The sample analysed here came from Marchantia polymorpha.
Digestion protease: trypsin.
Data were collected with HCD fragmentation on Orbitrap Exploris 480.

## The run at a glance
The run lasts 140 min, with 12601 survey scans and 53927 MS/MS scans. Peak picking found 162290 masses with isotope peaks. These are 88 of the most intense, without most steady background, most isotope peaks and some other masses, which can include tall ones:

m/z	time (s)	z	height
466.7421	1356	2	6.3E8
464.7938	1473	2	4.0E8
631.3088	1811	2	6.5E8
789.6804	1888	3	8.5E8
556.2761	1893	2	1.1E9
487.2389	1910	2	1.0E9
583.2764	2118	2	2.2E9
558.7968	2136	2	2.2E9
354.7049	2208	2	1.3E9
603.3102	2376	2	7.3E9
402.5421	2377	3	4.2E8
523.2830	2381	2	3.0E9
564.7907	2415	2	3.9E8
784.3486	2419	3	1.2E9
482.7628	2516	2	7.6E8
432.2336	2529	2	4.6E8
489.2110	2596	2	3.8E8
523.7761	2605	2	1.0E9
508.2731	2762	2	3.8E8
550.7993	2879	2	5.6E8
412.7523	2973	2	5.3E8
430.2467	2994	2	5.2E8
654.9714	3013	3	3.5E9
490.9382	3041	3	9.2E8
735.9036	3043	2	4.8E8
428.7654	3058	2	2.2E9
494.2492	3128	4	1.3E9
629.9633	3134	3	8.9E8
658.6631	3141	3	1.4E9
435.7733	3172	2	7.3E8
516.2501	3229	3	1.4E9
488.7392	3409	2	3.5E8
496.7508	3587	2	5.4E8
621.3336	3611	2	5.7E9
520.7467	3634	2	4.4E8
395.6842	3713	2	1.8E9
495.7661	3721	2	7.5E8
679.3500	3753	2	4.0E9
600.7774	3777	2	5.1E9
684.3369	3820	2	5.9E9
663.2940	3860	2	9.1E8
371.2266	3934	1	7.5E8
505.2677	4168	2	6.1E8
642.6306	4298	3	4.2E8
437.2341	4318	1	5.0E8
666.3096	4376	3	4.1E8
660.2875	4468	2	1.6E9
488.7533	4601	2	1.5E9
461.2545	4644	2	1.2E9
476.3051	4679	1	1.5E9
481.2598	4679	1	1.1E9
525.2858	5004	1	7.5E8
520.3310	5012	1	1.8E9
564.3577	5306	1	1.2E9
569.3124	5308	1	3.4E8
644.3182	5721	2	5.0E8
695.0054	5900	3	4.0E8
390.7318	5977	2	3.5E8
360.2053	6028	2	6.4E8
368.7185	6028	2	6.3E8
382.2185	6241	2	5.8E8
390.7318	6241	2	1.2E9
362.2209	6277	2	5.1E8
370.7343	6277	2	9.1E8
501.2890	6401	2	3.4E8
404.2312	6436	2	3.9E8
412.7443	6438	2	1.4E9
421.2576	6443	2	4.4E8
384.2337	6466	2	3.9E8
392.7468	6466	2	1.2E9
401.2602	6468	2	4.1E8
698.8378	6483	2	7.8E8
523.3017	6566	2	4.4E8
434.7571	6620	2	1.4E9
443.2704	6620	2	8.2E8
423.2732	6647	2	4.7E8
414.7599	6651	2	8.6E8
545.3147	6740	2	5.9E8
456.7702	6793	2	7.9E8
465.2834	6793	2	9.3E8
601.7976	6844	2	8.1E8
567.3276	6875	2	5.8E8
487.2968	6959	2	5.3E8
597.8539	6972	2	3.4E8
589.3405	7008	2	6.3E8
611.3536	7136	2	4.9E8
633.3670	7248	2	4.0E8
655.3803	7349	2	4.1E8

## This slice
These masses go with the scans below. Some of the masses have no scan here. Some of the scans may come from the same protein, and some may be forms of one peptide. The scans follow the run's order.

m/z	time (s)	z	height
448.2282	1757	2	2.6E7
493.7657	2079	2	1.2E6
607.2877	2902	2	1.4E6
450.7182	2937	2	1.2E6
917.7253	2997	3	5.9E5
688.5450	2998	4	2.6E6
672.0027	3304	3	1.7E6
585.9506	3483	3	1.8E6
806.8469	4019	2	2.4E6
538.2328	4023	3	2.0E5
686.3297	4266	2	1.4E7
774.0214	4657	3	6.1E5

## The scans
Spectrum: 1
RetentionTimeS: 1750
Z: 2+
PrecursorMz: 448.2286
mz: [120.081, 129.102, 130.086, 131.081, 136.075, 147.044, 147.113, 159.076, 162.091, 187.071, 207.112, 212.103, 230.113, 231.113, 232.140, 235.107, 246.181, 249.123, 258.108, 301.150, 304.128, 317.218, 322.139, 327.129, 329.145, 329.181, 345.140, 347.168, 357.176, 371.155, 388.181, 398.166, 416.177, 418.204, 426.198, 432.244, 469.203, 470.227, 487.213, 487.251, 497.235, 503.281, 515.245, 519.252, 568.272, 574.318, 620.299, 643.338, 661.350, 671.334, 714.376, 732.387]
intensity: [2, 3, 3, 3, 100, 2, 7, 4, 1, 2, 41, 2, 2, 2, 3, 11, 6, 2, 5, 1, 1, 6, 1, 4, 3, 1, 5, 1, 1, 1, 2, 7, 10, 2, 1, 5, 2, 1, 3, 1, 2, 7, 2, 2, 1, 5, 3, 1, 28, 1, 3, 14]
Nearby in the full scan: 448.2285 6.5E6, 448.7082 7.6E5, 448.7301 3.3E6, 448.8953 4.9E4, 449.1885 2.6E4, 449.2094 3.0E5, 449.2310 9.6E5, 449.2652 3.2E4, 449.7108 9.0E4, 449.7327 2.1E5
Interpreted peaks: [(129.102, "y1-H2O"), (130.086, "y1-NH3"), (131.081, "internal AS-CO"), (136.075, "imm. Y"), (147.113, "y1"), (159.076, "internal AS"), (187.071, "internal AD"), (207.112, "a2"), (212.103, "internal ASA-H2O"), (230.113, "internal ASA"), (235.107, "b2"), (246.181, "y2"), (258.108, "internal AAD"), (301.150, "internal ASAA"), (304.128, "b3-H2O"), (317.218, "y3"), (322.139, "b3"), (329.145, "internal AADA"), (345.140, "internal SAAD"), (357.176, "internal ADAV"), (432.244, "y4"), (503.281, "y5"), (574.318, "y6"), (643.338, "y7-H2O"), (661.350, "y7"), (714.376, "y8-H2O"), (732.387, "y8")]
Possible sequences: {"YASAADAVK": "secure, 99%"}

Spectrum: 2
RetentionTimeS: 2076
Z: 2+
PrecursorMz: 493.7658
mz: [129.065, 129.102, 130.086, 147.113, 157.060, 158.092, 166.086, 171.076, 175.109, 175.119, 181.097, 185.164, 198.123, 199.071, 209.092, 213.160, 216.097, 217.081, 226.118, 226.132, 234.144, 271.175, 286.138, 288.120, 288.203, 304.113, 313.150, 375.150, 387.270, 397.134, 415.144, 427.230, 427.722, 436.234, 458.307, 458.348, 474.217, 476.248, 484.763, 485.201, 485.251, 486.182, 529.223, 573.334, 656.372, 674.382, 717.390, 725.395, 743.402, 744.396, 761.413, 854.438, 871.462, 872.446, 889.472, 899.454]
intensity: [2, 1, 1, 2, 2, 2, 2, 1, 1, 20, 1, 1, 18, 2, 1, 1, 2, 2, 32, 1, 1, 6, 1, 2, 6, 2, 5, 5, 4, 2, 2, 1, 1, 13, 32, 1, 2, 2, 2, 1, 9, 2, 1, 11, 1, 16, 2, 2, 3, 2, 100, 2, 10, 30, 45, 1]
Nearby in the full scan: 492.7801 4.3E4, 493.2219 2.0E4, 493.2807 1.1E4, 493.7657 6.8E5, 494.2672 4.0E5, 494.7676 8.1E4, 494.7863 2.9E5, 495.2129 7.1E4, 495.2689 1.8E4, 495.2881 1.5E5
Interpreted peaks: [(158.092, "y1-NH3"), (175.119, "y1"), (185.164, "internal VL-CO"), (198.123, "a2"), (199.071, "internal TD-H2O"), (209.092, "b2-NH3"), (213.160, "internal VL"), (216.097, "internal QS"), (217.081, "internal TD"), (226.118, "b2"), (271.175, "y2-NH3"), (286.138, "internal DAV"), (288.120, "internal TDA"), (288.203, "y2"), (304.113, "internal STD"), (313.150, "b3"), (375.150, "internal STDA"), (387.270, "y3"), (436.234, "y8-H2O 2+"), (458.307, "y4"), (484.763, "prec-H2O 2+"), (485.251, "prec-NH3 2+"), (529.223, "b5"), (573.334, "y5"), (656.372, "y6-H2O"), (674.382, "y6"), (743.402, "y7-H2O"), (761.413, "y7"), (871.462, "y8-H2O"), (872.446, "y8-NH3"), (889.472, "y8")]
Possible sequences: {"PQSTDAVLR": "secure, 99%"}

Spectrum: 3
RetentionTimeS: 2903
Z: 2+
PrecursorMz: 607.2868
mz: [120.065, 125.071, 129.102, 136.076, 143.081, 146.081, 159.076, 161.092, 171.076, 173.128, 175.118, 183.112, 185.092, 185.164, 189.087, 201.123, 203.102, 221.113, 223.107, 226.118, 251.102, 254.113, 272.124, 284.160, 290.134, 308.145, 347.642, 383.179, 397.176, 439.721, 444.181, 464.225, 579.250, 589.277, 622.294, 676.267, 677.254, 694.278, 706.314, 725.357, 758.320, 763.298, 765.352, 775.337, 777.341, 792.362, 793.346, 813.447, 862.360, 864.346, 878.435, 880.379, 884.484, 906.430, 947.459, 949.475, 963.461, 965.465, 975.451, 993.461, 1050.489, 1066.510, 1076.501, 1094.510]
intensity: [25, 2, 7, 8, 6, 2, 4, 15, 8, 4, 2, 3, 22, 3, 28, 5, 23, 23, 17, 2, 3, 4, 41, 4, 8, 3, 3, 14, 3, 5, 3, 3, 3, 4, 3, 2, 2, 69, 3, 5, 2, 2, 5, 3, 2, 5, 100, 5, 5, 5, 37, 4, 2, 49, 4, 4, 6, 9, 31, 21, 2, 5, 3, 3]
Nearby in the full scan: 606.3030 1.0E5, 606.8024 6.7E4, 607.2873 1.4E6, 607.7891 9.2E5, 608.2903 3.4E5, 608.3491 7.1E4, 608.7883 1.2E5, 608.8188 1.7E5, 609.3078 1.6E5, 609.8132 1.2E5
Interpreted peaks: [(120.065, "y1"), (136.076, "imm. Y"), (161.092, "internal ST-CO"), (171.076, "internal ST-H2O"), (173.128, "internal IS-CO"), (183.112, "internal IS-H2O"), (189.087, "internal ST"), (201.123, "internal IS"), (203.102, "y2-H2O"), (221.113, "y2"), (223.107, "a2"), (251.102, "b2"), (290.134, "y3-H2O"), (308.145, "y3"), (347.642, "b6 2+"), (397.176, "b7 2+"), (444.181, "internal GRDD"), (464.225, "b4"), (579.250, "b5"), (676.267, "b6-H2O"), (677.254, "b6-NH3"), (694.278, "b6"), (765.352, "a7"), (775.337, "b7-H2O"), (793.346, "b7"), (878.435, "a8"), (906.430, "b8"), (965.465, "a9"), (975.451, "b9-H2O"), (993.461, "b9"), (1066.510, "a10"), (1076.501, "b10-H2O"), (1094.510, "b10")]
Possible sequences: {"SYGRDDVISTT": "secure, 99%"}

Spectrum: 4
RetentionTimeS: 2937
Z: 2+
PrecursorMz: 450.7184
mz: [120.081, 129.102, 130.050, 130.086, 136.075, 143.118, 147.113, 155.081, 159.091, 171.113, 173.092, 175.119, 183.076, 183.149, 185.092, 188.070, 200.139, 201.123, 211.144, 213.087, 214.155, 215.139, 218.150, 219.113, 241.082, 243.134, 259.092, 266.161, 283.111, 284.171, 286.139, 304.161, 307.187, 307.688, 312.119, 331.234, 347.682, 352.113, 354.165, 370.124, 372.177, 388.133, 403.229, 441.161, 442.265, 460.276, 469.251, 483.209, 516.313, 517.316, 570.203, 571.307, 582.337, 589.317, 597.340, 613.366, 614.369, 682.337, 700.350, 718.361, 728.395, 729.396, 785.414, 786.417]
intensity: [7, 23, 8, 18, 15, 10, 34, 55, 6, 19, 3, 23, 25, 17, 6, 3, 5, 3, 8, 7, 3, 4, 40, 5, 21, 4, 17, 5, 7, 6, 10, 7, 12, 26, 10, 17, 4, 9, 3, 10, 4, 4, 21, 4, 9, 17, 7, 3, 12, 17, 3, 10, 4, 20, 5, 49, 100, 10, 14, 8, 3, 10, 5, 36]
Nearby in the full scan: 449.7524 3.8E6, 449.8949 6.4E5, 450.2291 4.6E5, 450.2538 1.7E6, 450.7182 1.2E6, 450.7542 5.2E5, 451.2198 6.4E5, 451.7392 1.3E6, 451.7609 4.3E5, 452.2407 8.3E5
Interpreted peaks: [(129.102, "y1-H2O"), (130.086, "y1-NH3"), (147.113, "y1"), (155.081, "a2"), (183.076, "b2"), (200.139, "y2-H2O"), (201.123, "y2-NH3"), (218.150, "y2"), (312.119, "b3"), (331.234, "y3"), (354.165, "internal EEL-H2O"), (370.124, "internal EEE-H2O"), (372.177, "internal EEL"), (388.133, "internal EEE"), (441.161, "b4"), (442.265, "y4-H2O"), (460.276, "y4"), (570.203, "b5"), (571.307, "y5-H2O"), (589.317, "y5"), (700.350, "y6-H2O"), (718.361, "y6")]
Possible sequences: {"(-17.03)-QAEEELAK": "secure, 99%"}
Probably co-isolated: LGDPIVER, charge 2, m/z 449.75; its peaks: b2 171.113, y1 175.119, b3 286.139, y2 304.161, y3 403.229, y4 516.313, y5 613.366, y6 728.395, y7 785.414

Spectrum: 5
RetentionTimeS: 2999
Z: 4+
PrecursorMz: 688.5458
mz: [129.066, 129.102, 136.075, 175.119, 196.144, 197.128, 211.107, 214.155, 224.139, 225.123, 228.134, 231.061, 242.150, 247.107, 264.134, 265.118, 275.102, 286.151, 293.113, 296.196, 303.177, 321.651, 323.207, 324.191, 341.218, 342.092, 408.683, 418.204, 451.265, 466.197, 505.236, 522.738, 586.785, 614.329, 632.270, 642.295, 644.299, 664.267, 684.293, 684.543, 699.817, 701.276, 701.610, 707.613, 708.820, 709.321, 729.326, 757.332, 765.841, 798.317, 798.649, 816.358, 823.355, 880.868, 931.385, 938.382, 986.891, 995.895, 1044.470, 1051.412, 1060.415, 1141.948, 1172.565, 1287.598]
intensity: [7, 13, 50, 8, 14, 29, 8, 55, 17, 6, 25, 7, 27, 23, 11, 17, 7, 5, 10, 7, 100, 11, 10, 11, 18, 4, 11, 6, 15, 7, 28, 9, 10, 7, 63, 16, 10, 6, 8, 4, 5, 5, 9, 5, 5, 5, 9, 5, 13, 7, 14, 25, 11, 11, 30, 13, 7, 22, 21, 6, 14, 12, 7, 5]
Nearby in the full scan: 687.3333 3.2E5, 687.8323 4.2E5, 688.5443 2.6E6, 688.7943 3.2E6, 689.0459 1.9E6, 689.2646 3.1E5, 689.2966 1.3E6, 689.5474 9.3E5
Interpreted peaks: [(136.075, "imm. Y"), (175.119, "y1"), (214.155, "a2"), (224.139, "b2-H2O"), (225.123, "b2-NH3"), (228.134, "internal VQ"), (231.061, "internal DD"), (242.150, "b2"), (265.118, "internal YE-CO"), (275.102, "internal YE-H2O"), (286.151, "y2-NH3"), (293.113, "internal YE"), (303.177, "y2"), (321.651, "y5 2+"), (323.207, "b3-H2O"), (324.191, "b3-NH3"), (341.218, "b3"), (408.683, "y7 2+"), (418.204, "y3"), (451.265, "b4-H2O"), (466.197, "y8 2+"), (505.236, "y4"), (522.738, "y9 2+"), (586.785, "y10 2+"), (614.329, "b5-H2O"), (642.295, "y5"), (644.299, "y11 2+"), (664.267, "y17 3+"), (684.293, "prec-NH3 4+"), (684.543, "prec-NH3 4+ isotope"), (699.817, "y12-H2O 2+"), (708.820, "y12 2+"), (709.321, "y12 2+ isotope"), (729.326, "y6"), (757.332, "y13-NH3 2+"), (765.841, "y13 2+"), (816.358, "y7"), (823.355, "y14 2+"), (880.868, "y15 2+"), (931.385, "y8"), (938.382, "y16 2+"), (986.891, "y17-H2O 2+"), (995.895, "y17 2+"), (1044.470, "y9"), (1051.412, "y18-H2O 2+"), (1060.415, "y18 2+"), (1141.948, "y19 2+"), (1172.565, "y10"), (1287.598, "y11")]
Possible sequences: {"QLVQYEDDDDNEDKLDSSHSDQR": "secure, 99%"}

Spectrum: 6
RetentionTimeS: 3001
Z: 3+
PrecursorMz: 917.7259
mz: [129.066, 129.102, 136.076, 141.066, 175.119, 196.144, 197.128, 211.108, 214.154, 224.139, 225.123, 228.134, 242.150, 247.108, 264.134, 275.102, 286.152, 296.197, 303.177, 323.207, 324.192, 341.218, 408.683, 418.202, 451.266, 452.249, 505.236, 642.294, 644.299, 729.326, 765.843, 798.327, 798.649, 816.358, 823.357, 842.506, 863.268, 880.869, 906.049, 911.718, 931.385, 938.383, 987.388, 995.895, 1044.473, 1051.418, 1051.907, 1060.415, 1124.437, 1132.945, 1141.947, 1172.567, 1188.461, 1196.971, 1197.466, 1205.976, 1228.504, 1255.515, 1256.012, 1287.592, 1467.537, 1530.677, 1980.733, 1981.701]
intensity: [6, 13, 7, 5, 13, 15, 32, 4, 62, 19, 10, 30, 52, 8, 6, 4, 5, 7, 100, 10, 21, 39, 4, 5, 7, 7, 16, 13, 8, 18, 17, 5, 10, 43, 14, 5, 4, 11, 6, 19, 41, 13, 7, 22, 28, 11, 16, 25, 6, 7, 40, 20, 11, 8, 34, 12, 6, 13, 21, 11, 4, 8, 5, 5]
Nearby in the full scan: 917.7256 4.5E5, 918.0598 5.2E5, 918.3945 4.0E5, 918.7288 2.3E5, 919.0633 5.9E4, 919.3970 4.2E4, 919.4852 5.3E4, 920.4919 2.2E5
The same neutral mass as scan 5, in a different charge state and at about the same time. Recurring here: scan 5's y11 2+, y13 2+, y14 2+, y15 2+, y16 2+, y17 2+, y18 2+ and y19 2+.
Interpreted peaks: [(136.076, "imm. Y"), (175.119, "y1"), (214.154, "a2"), (224.139, "b2-H2O"), (225.123, "b2-NH3"), (228.134, "internal VQ"), (242.150, "b2"), (286.152, "y2-NH3"), (303.177, "y2"), (323.207, "b3-H2O"), (324.192, "b3-NH3"), (341.218, "b3"), (408.683, "y7 2+"), (418.202, "y3"), (451.266, "b4-H2O"), (452.249, "b4-NH3"), (505.236, "y4"), (642.294, "y5"), (644.299, "y11 2+"), (729.326, "y6"), (765.843, "y13 2+"), (816.358, "y7"), (823.357, "y14 2+"), (880.869, "y15 2+"), (911.718, "prec-H2O 3+"), (931.385, "y8"), (938.383, "y16 2+"), (987.388, "y17-NH3 2+"), (995.895, "y17 2+"), (1044.473, "y9"), (1051.418, "y18-H2O 2+"), (1051.907, "y18-NH3 2+"), (1060.415, "y18 2+"), (1132.945, "y19-H2O 2+"), (1141.947, "y19 2+"), (1172.567, "y10"), (1196.971, "y20-H2O 2+"), (1197.466, "y20-NH3 2+"), (1205.976, "y20 2+"), (1255.515, "y21 2+"), (1256.012, "y21 2+ isotope"), (1287.592, "y11"), (1530.677, "y13")]
Possible sequences: {"QLVQYEDDDDNEDKLDSSHSDQR": "secure, 99%"}

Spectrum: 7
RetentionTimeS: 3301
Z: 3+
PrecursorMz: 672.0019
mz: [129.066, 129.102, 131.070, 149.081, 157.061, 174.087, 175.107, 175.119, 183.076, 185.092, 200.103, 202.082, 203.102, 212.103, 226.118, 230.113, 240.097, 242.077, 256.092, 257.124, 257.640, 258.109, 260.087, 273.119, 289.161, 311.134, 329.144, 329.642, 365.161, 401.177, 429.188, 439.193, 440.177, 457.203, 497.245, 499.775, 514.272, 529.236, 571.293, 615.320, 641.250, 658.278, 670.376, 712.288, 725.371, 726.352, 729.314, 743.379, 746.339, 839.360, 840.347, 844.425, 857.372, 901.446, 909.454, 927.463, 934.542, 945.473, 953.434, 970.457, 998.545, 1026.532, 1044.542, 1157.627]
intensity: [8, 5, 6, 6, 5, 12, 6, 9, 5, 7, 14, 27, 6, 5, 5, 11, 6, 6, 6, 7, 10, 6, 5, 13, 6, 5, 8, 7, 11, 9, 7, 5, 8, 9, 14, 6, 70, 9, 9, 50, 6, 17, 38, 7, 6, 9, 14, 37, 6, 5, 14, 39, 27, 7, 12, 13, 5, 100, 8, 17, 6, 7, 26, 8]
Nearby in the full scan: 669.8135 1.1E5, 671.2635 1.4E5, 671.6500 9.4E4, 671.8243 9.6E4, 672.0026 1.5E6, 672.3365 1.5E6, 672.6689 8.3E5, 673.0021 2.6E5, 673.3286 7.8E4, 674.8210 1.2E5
Interpreted peaks: [(174.087, "a2"), (175.107, "internal TT-CO"), (175.119, "y1"), (185.092, "internal TT-H2O"), (200.103, "internal AQ"), (202.082, "b2"), (203.102, "internal TT"), (212.103, "internal TQ-H2O"), (226.118, "internal PQ"), (230.113, "internal TQ"), (240.097, "internal QE-H2O"), (256.092, "b3-NH3"), (257.124, "internal QQ"), (257.640, "y4 2+"), (258.109, "internal QE"), (273.119, "b3"), (289.161, "y2"), (311.134, "internal QEA-H2O"), (329.144, "internal QEA"), (401.177, "b4"), (457.203, "internal AQQE"), (497.245, "y4-NH3"), (514.272, "y4"), (529.236, "b5"), (615.320, "y5"), (641.250, "b6-NH3"), (658.278, "b6"), (712.288, "b7-NH3"), (725.371, "y6-H2O"), (726.352, "y6-NH3"), (729.314, "b7"), (743.379, "y6"), (839.360, "b8-H2O"), (840.347, "b8-NH3"), (844.425, "y7"), (857.372, "b8"), (927.463, "y8-H2O"), (945.473, "y8"), (953.434, "b9-NH3"), (970.457, "b9"), (1026.532, "y9-H2O"), (1044.542, "y9"), (1157.627, "y10")]
Possible sequences: {"NSAQQEAQLVTTQTPQNR": "secure, 99%"}

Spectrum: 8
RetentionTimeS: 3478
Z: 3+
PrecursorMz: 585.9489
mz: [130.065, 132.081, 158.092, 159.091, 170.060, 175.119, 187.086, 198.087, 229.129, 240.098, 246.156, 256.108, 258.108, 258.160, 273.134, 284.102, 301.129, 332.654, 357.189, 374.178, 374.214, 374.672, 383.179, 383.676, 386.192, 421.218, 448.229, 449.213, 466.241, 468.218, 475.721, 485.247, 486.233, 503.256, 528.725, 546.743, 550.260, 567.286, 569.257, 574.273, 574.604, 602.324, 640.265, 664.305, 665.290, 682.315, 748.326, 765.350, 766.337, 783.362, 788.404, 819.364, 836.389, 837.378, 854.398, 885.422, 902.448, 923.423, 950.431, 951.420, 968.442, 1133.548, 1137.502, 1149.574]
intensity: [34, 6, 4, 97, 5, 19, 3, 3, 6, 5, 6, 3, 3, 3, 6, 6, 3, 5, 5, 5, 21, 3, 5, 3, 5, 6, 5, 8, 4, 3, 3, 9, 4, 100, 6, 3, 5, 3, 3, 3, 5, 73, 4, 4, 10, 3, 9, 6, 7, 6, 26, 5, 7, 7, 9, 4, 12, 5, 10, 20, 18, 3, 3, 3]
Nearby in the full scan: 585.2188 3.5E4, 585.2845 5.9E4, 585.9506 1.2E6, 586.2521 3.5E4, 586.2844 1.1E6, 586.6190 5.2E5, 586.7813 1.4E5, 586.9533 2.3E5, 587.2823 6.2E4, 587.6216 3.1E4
Interpreted peaks: [(158.092, "y1-NH3"), (159.091, "imm. W"), (175.119, "y1"), (198.087, "b2-H2O"), (229.129, "y2-NH3"), (240.098, "internal EQ-H2O"), (246.156, "y2"), (258.108, "internal EQ"), (273.134, "internal NW-CO"), (301.129, "internal NW"), (332.654, "b6-H2O 2+"), (357.189, "y3-NH3"), (374.214, "y3"), (383.179, "b7-H2O 2+"), (383.676, "b7-NH3 2+"), (386.192, "y6-NH3 2+"), (448.229, "b4-H2O"), (449.213, "b4-NH3"), (466.241, "b4"), (475.721, "b9-H2O 2+"), (485.247, "y4-H2O"), (486.233, "y4-NH3"), (503.256, "y4"), (550.260, "b5-NH3"), (567.286, "b5"), (602.324, "y5"), (664.305, "b6-H2O"), (665.290, "b6-NH3"), (682.315, "b6"), (765.350, "b7-H2O"), (766.337, "b7-NH3"), (783.362, "b7"), (788.404, "y6"), (836.389, "b8-H2O"), (837.378, "b8-NH3"), (854.398, "b8"), (885.422, "y7-NH3"), (902.448, "y7"), (950.431, "b9-H2O"), (951.420, "b9-NH3"), (968.442, "b9"), (1137.502, "b10-NH3")]
Possible sequences: {"QSLHTDTANWVEQAR": "secure, 99%"}

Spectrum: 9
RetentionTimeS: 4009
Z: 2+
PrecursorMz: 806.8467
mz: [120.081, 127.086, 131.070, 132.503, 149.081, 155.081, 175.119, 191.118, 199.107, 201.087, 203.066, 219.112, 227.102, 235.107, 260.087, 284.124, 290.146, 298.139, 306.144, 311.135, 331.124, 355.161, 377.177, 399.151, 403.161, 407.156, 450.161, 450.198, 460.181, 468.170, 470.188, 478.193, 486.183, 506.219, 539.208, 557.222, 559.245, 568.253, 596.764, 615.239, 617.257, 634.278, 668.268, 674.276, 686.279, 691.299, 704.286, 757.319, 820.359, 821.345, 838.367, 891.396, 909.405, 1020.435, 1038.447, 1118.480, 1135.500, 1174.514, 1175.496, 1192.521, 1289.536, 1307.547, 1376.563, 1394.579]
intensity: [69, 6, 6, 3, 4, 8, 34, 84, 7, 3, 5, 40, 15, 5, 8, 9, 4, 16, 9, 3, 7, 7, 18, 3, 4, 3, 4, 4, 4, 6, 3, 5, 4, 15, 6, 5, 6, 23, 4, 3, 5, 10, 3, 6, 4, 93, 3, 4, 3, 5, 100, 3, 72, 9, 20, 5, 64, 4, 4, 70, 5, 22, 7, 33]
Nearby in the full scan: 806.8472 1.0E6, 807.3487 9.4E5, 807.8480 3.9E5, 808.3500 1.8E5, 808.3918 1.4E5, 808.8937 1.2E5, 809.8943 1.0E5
Interpreted peaks: [(120.081, "imm. F"), (127.086, "internal GP-CO"), (155.081, "internal GP"), (175.119, "y1"), (191.118, "a2"), (199.107, "internal PE-CO"), (201.087, "internal EA"), (203.066, "internal SD"), (219.112, "b2"), (227.102, "internal PE"), (235.107, "internal FS"), (260.087, "internal SDG"), (284.124, "internal GPE"), (290.146, "y2"), (298.139, "internal PEA"), (306.144, "b3"), (355.161, "internal GPEA"), (377.177, "y3"), (399.151, "internal DGPE"), (403.161, "b4-H2O"), (407.156, "internal FSDG"), (450.198, "a5"), (460.181, "b5-H2O"), (478.193, "b5"), (506.219, "y4"), (559.245, "y10-H2O 2+"), (568.253, "y10 2+"), (596.764, "y11 2+"), (617.257, "y5-NH3"), (634.278, "y5"), (674.276, "y6-NH3"), (686.279, "b7-H2O"), (691.299, "y6"), (704.286, "b7"), (757.319, "b8-H2O"), (820.359, "y7-H2O"), (821.345, "y7-NH3"), (838.367, "y7"), (891.396, "y8-H2O"), (909.405, "y8"), (1020.435, "y9-H2O"), (1038.447, "y9"), (1118.480, "y10-NH3"), (1135.500, "y10"), (1174.514, "y11-H2O"), (1175.496, "y11-NH3"), (1192.521, "y11"), (1289.536, "y12-H2O"), (1307.547, "y12"), (1376.563, "y13-H2O"), (1394.579, "y13")]
Possible sequences: {"AFSDGPEAFGQESDR": "secure, 99%"}

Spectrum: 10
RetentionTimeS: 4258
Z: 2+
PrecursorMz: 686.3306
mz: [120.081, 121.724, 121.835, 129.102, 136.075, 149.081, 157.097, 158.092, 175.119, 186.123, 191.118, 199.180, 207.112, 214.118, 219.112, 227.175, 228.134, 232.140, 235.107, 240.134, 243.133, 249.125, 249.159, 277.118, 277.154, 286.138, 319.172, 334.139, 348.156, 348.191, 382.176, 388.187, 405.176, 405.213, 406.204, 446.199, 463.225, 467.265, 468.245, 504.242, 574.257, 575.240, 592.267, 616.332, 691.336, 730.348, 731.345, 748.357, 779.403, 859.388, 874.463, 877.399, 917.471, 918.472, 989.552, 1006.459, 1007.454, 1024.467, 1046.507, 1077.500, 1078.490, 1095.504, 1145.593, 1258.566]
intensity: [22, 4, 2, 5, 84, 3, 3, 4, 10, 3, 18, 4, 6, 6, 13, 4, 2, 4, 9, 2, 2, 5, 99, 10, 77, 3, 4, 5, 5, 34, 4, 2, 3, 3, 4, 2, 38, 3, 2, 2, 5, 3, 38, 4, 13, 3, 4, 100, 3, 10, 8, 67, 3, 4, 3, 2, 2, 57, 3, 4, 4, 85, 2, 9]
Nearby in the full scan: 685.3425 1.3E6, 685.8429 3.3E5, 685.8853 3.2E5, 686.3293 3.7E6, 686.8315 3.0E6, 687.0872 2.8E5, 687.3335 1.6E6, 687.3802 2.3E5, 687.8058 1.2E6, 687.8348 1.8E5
Interpreted peaks: [(120.081, "imm. F"), (129.102, "internal GV-CO"), (136.075, "imm. Y"), (157.097, "internal GV"), (158.092, "y1-NH3"), (175.119, "y1"), (191.118, "internal AF-CO"), (207.112, "internal YA-CO"), (219.112, "internal AF"), (232.140, "y2"), (235.107, "internal YA"), (249.125, "internal FE-CO"), (249.159, "a2"), (277.118, "internal FE"), (277.154, "b2"), (286.138, "internal EGV"), (319.172, "y3"), (334.139, "internal FEG"), (348.156, "internal AFE"), (348.191, "b3"), (382.176, "internal YAF"), (405.176, "internal AFEG"), (406.204, "y4"), (446.199, "y5-NH3"), (463.225, "y5"), (574.257, "y6-H2O"), (575.240, "y6-NH3"), (592.267, "y6"), (691.336, "y7"), (730.348, "y8-H2O"), (748.357, "y8"), (859.388, "y9-H2O"), (877.399, "y9"), (1006.459, "y10-H2O"), (1007.454, "y10-H2O isotope"), (1024.467, "y10"), (1077.500, "y11-H2O"), (1095.504, "y11"), (1258.566, "y12")]
Possible sequences: {"LYAFEGVEGSSGR": "secure, 99%"}

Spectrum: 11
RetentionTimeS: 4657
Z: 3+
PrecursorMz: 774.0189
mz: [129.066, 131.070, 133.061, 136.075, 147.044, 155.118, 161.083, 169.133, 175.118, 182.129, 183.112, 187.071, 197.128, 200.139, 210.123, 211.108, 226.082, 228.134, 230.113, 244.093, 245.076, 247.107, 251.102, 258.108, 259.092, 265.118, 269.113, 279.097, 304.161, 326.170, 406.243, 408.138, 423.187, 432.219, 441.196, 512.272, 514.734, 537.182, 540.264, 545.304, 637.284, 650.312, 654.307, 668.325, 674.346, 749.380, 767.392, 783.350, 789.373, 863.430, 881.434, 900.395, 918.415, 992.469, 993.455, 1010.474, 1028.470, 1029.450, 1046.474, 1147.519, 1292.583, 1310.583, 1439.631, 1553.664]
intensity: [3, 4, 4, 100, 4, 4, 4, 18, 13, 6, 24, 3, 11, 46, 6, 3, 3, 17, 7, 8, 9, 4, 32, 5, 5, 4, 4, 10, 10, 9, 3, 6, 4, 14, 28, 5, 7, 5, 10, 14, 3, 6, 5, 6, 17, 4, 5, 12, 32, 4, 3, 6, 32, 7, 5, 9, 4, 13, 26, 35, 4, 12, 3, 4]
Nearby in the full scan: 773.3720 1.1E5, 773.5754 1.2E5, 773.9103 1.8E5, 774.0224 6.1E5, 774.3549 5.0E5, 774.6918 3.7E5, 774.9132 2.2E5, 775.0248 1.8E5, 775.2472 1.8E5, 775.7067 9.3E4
Interpreted peaks: [(136.075, "imm. Y"), (169.133, "internal VP-CO"), (175.118, "y1"), (197.128, "internal VP"), (200.139, "a2"), (210.123, "b2-H2O"), (211.108, "b2-NH3"), (226.082, "internal NE-H2O"), (228.134, "b2"), (230.113, "internal TQ"), (244.093, "internal NE"), (245.076, "internal ED"), (247.107, "internal YT-H2O"), (258.108, "internal QE"), (265.118, "internal YT"), (304.161, "y2"), (326.170, "internal PVE"), (406.243, "b4-H2O"), (432.219, "y3"), (441.196, "internal PVED"), (514.734, "y8-H2O 2+"), (540.264, "internal PVEDV"), (545.304, "y4"), (650.312, "b6-H2O"), (654.307, "internal PVEDVN"), (668.325, "b6"), (674.346, "y5"), (749.380, "b7-H2O"), (767.392, "b7"), (789.373, "y6"), (863.430, "b8-H2O"), (881.434, "b8"), (918.415, "y7"), (992.469, "b9-H2O"), (993.455, "b9-NH3"), (1010.474, "b9"), (1028.470, "y8-H2O"), (1029.450, "y8-NH3"), (1046.474, "y8"), (1147.519, "y9"), (1292.583, "y10-H2O"), (1310.583, "y10"), (1439.631, "y11"), (1553.664, "y12")]
Possible sequences: {"QVPVEDVNEYTQEDELQER": "secure, 99%"}

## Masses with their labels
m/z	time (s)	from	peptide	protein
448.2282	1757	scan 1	YASAADAVK	QLQ domain-containing protein (A0AAF6BMA9)
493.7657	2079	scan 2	PQSTDAVLR	QLQ domain-containing protein (A0AAF6BMA9)
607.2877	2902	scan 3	SYGRDDVISTT	QLQ domain-containing protein (A0AAF6BMA9)
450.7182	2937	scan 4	(-17.03)-QAEEELAK	QLQ domain-containing protein (A0AAF6BMA9)
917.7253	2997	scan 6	QLVQYEDDDDNEDKLDSSHSDQR	QLQ domain-containing protein (A0AAF6BMA9)
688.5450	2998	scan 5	QLVQYEDDDDNEDKLDSSHSDQR	QLQ domain-containing protein (A0AAF6BMA9)
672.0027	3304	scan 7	NSAQQEAQLVTTQTPQNR	QLQ domain-containing protein (A0AAF6BMA9)
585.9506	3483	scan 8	QSLHTDTANWVEQAR	QLQ domain-containing protein (A0AAF6BMA9)
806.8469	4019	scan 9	AFSDGPEAFGQESDR	QLQ domain-containing protein (A0AAF6BMA9)
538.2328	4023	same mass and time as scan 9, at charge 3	AFSDGPEAFGQESDR	QLQ domain-containing protein (A0AAF6BMA9)
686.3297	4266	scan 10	LYAFEGVEGSSGR	QLQ domain-containing protein (A0AAF6BMA9)
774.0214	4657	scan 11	QVPVEDVNEYTQEDELQER	QLQ domain-containing protein (A0AAF6BMA9)

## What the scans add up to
- Scans 1, 2, 3, 4, 5, 6, 7, 8, 9, 10 and 11: 10 peptides of QLQ domain-containing protein (Mp_6g01160, A0AAF6BMA9). These scans cover residues 5-38, 143-161, 223-237, 263-270, 396-410, 421-438, 446-454, 479-491 and 532-540 of its 1051 residues.